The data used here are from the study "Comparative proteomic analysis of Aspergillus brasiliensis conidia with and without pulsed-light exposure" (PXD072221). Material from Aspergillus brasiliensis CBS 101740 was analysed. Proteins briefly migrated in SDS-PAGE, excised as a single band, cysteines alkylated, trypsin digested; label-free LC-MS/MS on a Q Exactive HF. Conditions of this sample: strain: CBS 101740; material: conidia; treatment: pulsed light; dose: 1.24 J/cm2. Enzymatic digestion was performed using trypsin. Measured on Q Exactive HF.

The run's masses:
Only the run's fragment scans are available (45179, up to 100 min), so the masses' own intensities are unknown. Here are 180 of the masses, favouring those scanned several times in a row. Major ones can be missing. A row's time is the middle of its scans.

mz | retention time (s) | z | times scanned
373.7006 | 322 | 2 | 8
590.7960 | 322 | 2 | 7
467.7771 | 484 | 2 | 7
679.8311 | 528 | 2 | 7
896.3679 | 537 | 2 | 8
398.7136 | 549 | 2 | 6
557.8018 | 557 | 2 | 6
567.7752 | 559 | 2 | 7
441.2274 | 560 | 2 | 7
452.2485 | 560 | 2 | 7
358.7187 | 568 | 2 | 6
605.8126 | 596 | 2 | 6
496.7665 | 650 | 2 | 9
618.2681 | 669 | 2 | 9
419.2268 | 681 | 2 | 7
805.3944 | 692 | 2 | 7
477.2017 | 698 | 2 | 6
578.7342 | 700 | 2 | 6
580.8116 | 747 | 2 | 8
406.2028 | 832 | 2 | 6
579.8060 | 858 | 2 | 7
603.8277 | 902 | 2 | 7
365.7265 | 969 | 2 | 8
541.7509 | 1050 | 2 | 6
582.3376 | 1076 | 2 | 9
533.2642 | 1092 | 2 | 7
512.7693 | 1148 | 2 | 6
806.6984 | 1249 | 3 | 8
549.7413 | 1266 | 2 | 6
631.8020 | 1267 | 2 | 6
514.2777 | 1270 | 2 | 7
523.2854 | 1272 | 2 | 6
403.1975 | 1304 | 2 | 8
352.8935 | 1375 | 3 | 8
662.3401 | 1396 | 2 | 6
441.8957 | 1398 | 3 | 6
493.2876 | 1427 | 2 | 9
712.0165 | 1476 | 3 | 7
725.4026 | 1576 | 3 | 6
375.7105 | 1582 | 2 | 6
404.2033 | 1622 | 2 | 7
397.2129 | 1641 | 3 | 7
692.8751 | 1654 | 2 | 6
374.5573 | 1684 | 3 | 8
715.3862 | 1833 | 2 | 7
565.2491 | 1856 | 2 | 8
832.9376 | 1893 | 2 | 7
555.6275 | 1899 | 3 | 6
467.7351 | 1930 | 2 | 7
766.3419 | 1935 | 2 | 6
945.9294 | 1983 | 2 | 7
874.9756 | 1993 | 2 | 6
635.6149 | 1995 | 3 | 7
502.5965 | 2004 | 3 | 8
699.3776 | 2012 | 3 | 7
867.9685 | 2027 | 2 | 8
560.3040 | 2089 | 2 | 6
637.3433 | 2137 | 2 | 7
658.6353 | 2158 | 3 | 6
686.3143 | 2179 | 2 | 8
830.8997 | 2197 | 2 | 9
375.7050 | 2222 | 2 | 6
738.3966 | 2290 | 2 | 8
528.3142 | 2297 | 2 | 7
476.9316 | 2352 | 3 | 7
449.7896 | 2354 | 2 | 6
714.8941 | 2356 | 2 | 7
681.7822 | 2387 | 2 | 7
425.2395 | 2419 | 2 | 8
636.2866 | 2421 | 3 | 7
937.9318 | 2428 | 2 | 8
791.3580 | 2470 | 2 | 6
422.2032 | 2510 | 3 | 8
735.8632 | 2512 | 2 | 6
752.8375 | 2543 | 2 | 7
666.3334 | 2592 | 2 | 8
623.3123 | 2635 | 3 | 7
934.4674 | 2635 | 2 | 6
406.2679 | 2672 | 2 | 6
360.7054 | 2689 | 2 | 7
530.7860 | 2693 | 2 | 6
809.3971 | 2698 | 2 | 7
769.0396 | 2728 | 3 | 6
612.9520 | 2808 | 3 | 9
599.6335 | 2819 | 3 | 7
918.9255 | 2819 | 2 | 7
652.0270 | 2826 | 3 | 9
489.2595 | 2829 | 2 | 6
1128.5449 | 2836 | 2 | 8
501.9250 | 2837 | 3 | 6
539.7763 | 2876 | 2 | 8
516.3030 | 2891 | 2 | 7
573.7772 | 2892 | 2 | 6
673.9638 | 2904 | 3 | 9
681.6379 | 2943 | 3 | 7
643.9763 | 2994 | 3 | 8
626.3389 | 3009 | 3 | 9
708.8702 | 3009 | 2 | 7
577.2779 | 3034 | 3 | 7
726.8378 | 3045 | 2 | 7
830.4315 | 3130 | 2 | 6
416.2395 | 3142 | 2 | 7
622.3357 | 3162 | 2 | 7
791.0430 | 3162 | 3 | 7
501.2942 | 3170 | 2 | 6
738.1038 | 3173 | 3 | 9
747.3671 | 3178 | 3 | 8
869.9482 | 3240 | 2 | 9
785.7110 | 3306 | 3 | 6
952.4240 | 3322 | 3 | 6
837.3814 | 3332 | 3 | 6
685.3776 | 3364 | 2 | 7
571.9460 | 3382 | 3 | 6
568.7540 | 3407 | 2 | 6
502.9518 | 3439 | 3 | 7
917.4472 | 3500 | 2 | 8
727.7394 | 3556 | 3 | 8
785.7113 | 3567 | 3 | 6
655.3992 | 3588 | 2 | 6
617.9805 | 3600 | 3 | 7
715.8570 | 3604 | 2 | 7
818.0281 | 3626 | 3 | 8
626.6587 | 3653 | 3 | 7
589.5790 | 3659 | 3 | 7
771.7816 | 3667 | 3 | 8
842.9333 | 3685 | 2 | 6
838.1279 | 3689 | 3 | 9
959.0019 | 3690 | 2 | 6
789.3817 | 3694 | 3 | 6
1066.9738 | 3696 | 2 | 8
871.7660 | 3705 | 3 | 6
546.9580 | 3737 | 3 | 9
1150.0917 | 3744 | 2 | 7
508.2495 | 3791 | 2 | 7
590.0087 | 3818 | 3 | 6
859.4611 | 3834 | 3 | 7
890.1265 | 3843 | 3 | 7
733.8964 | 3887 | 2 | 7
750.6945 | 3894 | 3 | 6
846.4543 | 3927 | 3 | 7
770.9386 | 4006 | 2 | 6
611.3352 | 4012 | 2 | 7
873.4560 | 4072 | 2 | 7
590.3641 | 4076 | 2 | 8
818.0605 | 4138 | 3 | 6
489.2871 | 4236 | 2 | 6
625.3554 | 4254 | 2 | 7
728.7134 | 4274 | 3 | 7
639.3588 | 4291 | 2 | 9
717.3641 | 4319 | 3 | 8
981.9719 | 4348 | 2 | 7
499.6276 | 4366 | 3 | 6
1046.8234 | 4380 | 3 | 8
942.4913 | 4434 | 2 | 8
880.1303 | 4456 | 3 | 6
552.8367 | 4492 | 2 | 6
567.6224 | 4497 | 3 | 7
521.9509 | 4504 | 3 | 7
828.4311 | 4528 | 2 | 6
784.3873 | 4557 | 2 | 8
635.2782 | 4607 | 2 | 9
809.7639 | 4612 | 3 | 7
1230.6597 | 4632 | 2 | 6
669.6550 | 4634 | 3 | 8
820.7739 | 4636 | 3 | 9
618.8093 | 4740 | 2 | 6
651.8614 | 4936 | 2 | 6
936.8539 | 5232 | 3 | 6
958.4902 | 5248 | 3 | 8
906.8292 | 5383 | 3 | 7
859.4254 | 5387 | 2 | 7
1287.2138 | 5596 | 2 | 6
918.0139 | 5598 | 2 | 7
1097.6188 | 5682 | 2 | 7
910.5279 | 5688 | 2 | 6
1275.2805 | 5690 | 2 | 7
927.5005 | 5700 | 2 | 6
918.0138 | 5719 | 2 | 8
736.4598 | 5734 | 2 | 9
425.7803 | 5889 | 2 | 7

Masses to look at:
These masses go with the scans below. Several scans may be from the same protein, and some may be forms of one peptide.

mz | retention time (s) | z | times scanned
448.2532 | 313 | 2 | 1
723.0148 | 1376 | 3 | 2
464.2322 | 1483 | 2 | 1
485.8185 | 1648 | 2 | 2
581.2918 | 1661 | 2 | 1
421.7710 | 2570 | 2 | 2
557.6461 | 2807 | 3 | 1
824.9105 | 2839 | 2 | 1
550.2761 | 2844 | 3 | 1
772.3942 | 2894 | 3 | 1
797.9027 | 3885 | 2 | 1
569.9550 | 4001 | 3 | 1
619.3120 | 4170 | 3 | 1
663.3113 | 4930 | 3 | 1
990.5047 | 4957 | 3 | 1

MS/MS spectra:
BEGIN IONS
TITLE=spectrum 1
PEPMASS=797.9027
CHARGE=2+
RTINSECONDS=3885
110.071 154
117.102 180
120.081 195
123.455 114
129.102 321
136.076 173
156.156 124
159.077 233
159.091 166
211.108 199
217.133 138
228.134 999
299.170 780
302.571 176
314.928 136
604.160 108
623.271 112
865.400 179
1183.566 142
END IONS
Top candidate: VQAISDYEKELASAA
Assignment confidence: 0.60
From: Ribose 5-phosphate isomerase (ASPBRDRAFT_38925, A0A1L9UXU9), if the peptide is right
Ion assignments:
* 228.13 = b2
* 299.17 = b3
* 159.08 = internal-AS
* 211.11 = b2-NH3
* 136.08 = immonium Y
* 1183.57 = y11

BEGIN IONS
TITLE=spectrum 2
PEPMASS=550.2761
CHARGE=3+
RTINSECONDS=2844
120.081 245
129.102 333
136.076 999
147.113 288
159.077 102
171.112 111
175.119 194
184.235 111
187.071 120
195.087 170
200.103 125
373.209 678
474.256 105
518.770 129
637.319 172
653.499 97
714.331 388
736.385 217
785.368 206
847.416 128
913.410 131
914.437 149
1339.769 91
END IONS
Top candidate: HGIWGYAQVYTPEK
Assignment confidence: 0.99
From: EthD domain-containing protein (ASPBRDRAFT_164061, A0A1L9U3Z6)
Ion assignments:
* 136.08 = immonium Y
* 373.21 = y3
* 714.33 = b6
* 129.10 = y1-H2O
* 147.11 = y1
* 736.39 = y6
* 785.37 = b7
* 637.32 = y5
* 195.09 = b2
* 847.42 = y7-NH3
* 200.10 = internal-AQ
* 171.11 = internal-GI
* 474.26 = y4

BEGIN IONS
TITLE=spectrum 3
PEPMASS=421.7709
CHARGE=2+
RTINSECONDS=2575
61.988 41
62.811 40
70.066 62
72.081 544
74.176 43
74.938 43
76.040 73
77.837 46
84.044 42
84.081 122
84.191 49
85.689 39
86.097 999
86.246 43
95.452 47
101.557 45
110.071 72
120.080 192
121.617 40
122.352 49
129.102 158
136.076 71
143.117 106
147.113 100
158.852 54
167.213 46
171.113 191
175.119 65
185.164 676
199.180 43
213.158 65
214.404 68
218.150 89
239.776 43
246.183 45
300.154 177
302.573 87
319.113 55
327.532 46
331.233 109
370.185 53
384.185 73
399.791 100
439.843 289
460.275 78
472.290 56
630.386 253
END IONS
Top candidate: VIGIELAK
Assignment confidence: 0.98
From: Ribose 5-phosphate isomerase (ASPBRDRAFT_38925, A0A1L9UXU9)
Ion assignments:
* 86.10 = immonium L/I
* 185.16 = a2
* 72.08 = immonium V
* 630.39 = y6
* 171.11 = internal-IG
* 300.15 = internal-GIE
* 129.10 = y1-H2O
* 84.08 = immonium K-NH3
* 331.23 = y3
* 143.12 = internal-IG-CO
* 147.11 = y1
* 218.15 = y2
* 460.28 = y4
* 213.16 = b2
* 84.04 = immonium E-H2O

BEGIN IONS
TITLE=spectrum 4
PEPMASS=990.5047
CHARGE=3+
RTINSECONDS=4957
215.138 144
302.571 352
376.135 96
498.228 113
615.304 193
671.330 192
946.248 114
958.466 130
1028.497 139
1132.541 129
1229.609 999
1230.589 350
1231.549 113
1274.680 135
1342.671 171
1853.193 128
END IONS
Top candidate: NPSSSAATQLAQQGATLIPGDLDDLESLR selected as M+1
Assignment confidence: 0.60
From: NmrA-like domain-containing protein (ASPBRDRAFT_43471, A0A1L9UKC6), if the peptide is right
Ion assignments:
* 1229.61 = y11
* 615.30 = y11^2
* 1342.67 = y12
* 215.14 = internal-TL
* 1028.50 = b11
* 1132.54 = y10

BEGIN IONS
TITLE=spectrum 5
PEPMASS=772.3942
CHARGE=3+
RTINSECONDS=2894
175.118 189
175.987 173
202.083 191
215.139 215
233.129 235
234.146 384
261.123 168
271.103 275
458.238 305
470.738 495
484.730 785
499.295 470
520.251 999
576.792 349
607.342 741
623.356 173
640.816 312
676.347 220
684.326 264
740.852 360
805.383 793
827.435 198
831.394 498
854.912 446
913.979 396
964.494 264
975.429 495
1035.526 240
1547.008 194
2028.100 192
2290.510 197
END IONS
Top candidate: VSRDPEFHALQAEEVPYISK
Assignment confidence: 0.99
From: EthD domain-containing protein (ASPBRDRAFT_164061, A0A1L9U3Z6)
Ion assignments:
* 520.25 = b9^2
* 805.38 = b14^2
* 484.73 = b8^2
* 607.34 = y5
* 831.39 = b7
* 854.91 = b15^2
* 234.15 = y2
* 740.85 = b13^2
* 576.79 = b10^2
* 640.82 = b11^2
* 458.24 = b4
* 684.33 = b6
* 964.49 = y8
* 1035.53 = y9
* 233.13 = internal-PY-CO
* 676.35 = b12^2
* 261.12 = internal-PY

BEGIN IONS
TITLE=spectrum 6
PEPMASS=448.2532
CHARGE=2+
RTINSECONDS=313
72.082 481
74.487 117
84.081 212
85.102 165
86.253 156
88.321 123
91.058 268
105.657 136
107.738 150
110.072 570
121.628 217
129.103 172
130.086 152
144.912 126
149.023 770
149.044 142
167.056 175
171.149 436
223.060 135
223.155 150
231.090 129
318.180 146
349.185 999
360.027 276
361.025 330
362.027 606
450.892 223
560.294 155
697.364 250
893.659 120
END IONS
Top candidate: VVHIENGK
Assignment confidence: 0.90
From: EthD domain-containing protein (ASPBRDRAFT_164061, A0A1L9U3Z6)
Ion assignments:
* 349.19 = y6^2
* 110.07 = immonium H
* 72.08 = immonium V
* 171.15 = a2
* 697.36 = y6
* 84.08 = immonium K-NH3
* 129.10 = y1-H2O
* 560.29 = y5
* 130.09 = y1-NH3
* 318.18 = y3

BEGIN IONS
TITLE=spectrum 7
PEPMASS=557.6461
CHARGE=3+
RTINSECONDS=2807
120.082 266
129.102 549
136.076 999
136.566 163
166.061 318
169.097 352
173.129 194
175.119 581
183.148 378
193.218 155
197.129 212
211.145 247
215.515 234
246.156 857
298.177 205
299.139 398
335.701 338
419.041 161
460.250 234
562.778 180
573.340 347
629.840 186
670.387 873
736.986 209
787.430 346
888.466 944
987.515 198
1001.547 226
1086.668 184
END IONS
Top candidate: VAYRPATELPLVDAR
Assignment confidence: 0.90
From: NmrA-like domain-containing protein (ASPBRDRAFT_43471, A0A1L9UKC6)
Ion assignments:
* 136.08 = immonium Y
* 888.47 = b8
* 670.39 = y6
* 246.16 = y2
* 175.12 = y1
* 183.15 = internal-LP-CO
* 169.10 = internal-PA
* 573.34 = y5
* 335.70 = y6^2
* 211.15 = internal-LP
* 460.25 = y4
* 1001.55 = b9

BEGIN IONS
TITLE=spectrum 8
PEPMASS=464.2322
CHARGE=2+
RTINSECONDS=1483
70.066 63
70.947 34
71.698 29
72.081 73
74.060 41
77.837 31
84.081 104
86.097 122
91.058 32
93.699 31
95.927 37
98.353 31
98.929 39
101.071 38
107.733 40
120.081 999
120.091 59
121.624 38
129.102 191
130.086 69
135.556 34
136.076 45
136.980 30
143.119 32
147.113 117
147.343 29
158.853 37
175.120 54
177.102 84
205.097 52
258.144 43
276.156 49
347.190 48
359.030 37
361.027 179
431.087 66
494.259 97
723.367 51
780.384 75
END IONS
Top candidate: FGTQFAEK
Assignment confidence: 0.99
From: EthD domain-containing protein (ASPBRDRAFT_164061, A0A1L9U3Z6)
Ion assignments:
* 120.08 = immonium F
* 129.10 = y1-H2O
* 147.11 = y1
* 84.08 = immonium K-NH3
* 494.26 = y4
* 177.10 = a2
* 780.38 = y7
* 130.09 = y1-NH3
* 205.10 = b2
* 723.37 = y6
* 276.16 = y2
* 347.19 = y3
* 258.14 = y2-H2O
* 74.06 = immonium T
* 101.07 = immonium Q

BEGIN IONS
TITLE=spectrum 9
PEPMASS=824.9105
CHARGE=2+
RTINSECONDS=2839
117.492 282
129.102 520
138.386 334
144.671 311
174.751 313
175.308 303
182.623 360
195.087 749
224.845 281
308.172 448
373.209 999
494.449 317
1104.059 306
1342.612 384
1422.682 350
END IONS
Top candidate: HGIWGYAQVYTPEK
Assignment confidence: 0.60
From: EthD domain-containing protein (ASPBRDRAFT_164061, A0A1L9U3Z6), if the peptide is right
Ion assignments:
* 373.21 = y3
* 195.09 = b2
* 129.10 = y1-H2O
* 308.17 = b3

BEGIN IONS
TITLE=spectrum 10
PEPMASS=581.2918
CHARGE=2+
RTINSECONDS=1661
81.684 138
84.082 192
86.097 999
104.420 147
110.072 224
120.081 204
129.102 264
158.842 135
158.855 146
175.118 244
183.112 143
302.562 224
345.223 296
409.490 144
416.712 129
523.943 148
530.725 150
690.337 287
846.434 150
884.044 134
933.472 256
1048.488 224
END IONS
Top candidate: IDSGVTEDGIR
Assignment confidence: 0.99
From: O-acetylhomoserine (Thiol)-lyase (ASPBRDRAFT_45595, A0A1L9UCD5)
Ion assignments:
* 86.10 = immonium L/I
* 345.22 = y3
* 690.34 = y6
* 933.47 = y9
* 175.12 = y1
* 1048.49 = y10
* 846.43 = y8

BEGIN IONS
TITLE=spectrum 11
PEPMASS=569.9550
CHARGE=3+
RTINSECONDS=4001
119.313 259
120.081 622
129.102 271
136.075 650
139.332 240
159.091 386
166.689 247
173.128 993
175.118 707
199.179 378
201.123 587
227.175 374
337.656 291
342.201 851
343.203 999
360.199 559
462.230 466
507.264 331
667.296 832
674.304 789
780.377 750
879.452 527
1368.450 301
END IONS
Top candidate: SILSNDAQVLC(cam)FGQR
Assignment confidence: 0.99
From: Ribose 5-phosphate isomerase (ASPBRDRAFT_38925, A0A1L9UXU9)
Ion assignments:
* 173.13 = a2
* 667.30 = y5
* 780.38 = y6
* 175.12 = y1
* 120.08 = immonium F
* 201.12 = b2
* 360.20 = y3
* 879.45 = y7
* 199.18 = internal-IL-CO
* 227.18 = internal-IL
* 507.26 = y4

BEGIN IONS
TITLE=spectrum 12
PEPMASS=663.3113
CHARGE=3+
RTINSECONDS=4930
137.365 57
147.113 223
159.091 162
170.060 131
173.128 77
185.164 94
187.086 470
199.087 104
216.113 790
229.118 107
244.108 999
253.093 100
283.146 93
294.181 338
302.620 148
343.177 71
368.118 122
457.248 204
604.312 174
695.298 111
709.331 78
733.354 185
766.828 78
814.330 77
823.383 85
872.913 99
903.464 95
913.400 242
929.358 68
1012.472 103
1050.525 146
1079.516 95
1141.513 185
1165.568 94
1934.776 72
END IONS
Top candidate: GWVIDDHDFAVEFYFK
Assignment confidence: 0.99
From: EthD domain-containing protein (ASPBRDRAFT_164061, A0A1L9U3Z6)
Ion assignments:
* 244.11 = b2
* 216.11 = a2
* 294.18 = y2
* 147.11 = y1
* 457.25 = y3
* 733.35 = y5
* 604.31 = y4
* 159.09 = immonium W
* 1050.53 = y8
* 368.12 = internal-DDH
* 229.12 = internal-ID
* 253.09 = internal-DH
* 872.91 = y14^2
* 903.46 = y7
* 1165.57 = y9
* 823.38 = b7
* 766.83 = y12^2
* 709.33 = y11^2
* 343.18 = b3

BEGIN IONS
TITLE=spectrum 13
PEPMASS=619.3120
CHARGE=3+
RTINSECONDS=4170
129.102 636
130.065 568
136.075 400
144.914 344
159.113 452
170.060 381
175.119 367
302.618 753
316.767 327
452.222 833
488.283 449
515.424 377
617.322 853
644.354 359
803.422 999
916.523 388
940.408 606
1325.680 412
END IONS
Top candidate: HSLNPFDELSVEEAIR
Assignment confidence: 0.90
From: NADPH-dependent diflavin oxidoreductase 1 (TAH18, A0A1L9UAK6)
Ion assignments:
* 803.42 = y7
* 617.32 = y5
* 452.22 = b4
* 940.41 = b8
* 488.28 = y4
* 916.52 = y8
* 175.12 = y1

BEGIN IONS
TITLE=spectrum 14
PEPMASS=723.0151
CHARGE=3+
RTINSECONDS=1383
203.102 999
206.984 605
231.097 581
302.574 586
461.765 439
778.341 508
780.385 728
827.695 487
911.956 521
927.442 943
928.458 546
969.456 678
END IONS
Top candidate: TEDKTEAEAHKFGTQFAEK
Assignment confidence: 0.60
From: EthD domain-containing protein (ASPBRDRAFT_164061, A0A1L9U3Z6), if the peptide is right
Ion assignments:
* 203.10 = a2
* 927.44 = y8
* 780.39 = y7
* 231.10 = b2

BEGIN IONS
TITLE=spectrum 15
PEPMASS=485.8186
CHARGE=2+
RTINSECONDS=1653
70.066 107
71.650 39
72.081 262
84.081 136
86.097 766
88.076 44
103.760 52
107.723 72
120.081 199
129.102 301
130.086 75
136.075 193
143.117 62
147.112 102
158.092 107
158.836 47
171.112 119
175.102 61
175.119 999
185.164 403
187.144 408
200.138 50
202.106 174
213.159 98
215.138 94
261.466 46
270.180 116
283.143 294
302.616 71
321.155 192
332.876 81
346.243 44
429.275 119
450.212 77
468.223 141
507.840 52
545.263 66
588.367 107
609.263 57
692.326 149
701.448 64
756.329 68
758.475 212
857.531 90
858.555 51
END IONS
Relative to scan 3, the neutral mass is about 128.10 Da heavier. Recurring here: that scan's b2 and y1. Shifted by that mass: scan 3's y2 to 346.24 (y3 here), y4 to 588.37 (y5 here), y6 to 758.48 (y7 here).
Top candidate: VIGIELAKK
Assignment confidence: 0.75
From: Ribose 5-phosphate isomerase (ASPBRDRAFT_38925, A0A1L9UXU9), if the peptide is right
Ion assignments:
* 86.10 = immonium L/I
* 185.16 = a2
* 129.10 = y1-H2O
* 72.08 = immonium V
* 758.48 = y7
* 84.08 = immonium K-NH3
* 270.18 = b3
* 588.37 = y5
* 147.11 = y1
* 213.16 = b2
* 130.09 = y1-NH3
* 701.45 = y6
* 346.24 = y3

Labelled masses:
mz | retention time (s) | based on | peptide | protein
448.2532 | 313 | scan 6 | VVHIENGK | EthD domain-containing protein (A0A1L9U3Z6)
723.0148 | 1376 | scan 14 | TEDKTEAEAHKFGTQFAEK (uncertain) | EthD domain-containing protein (A0A1L9U3Z6), if the peptide is right
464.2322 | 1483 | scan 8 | FGTQFAEK | EthD domain-containing protein (A0A1L9U3Z6)
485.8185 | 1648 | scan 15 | VIGIELAKK (uncertain) | Ribose 5-phosphate isomerase (A0A1L9UXU9), if the peptide is right
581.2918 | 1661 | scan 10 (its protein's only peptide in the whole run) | IDSGVTEDGIR | O-acetylhomoserine (Thiol)-lyase (A0A1L9UCD5) (rests on one peptide)
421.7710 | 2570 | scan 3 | VIGIELAK | Ribose 5-phosphate isomerase (A0A1L9UXU9)
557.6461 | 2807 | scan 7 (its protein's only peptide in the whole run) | VAYRPATELPLVDAR | NmrA-like domain-containing protein (A0A1L9UKC6) (rests on one peptide)
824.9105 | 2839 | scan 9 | HGIWGYAQVYTPEK (uncertain) | EthD domain-containing protein (A0A1L9U3Z6), if the peptide is right
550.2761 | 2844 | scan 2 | HGIWGYAQVYTPEK | EthD domain-containing protein (A0A1L9U3Z6)
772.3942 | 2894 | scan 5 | VSRDPEFHALQAEEVPYISK | EthD domain-containing protein (A0A1L9U3Z6)
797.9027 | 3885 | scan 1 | VQAISDYEKELASAA (uncertain) | Ribose 5-phosphate isomerase (A0A1L9UXU9), if the peptide is right
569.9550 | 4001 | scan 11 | SILSNDAQVLC(cam)FGQR | Ribose 5-phosphate isomerase (A0A1L9UXU9)
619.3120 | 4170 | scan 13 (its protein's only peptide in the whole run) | HSLNPFDELSVEEAIR | TAH18 (rests on one peptide)
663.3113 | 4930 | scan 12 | GWVIDDHDFAVEFYFK | EthD domain-containing protein (A0A1L9U3Z6)
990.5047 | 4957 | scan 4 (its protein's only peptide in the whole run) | NPSSSAATQLAQQGATLIPGDLDDLESLR selected as M+1 (uncertain) | NmrA-like domain-containing protein (A0A1L9UKC6), if the peptide is right (rests on one peptide)

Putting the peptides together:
- Scans 2, 5, 6, 8 and 12: 5 peptides of EthD domain-containing protein (ASPBRDRAFT_164061, A0A1L9U3Z6). These scans cover residues 31-38, 46-59, 74-89, 97-116 and 135-142 of its 171 residues. Scans 9 and 14 may belong here too.
- Scans 3 and 11: 2 peptides of Ribose 5-phosphate isomerase (ASPBRDRAFT_38925, A0A1L9UXU9). These scans cover residues 105-127 of its 162 residues. Scans 1 and 15 may belong here too.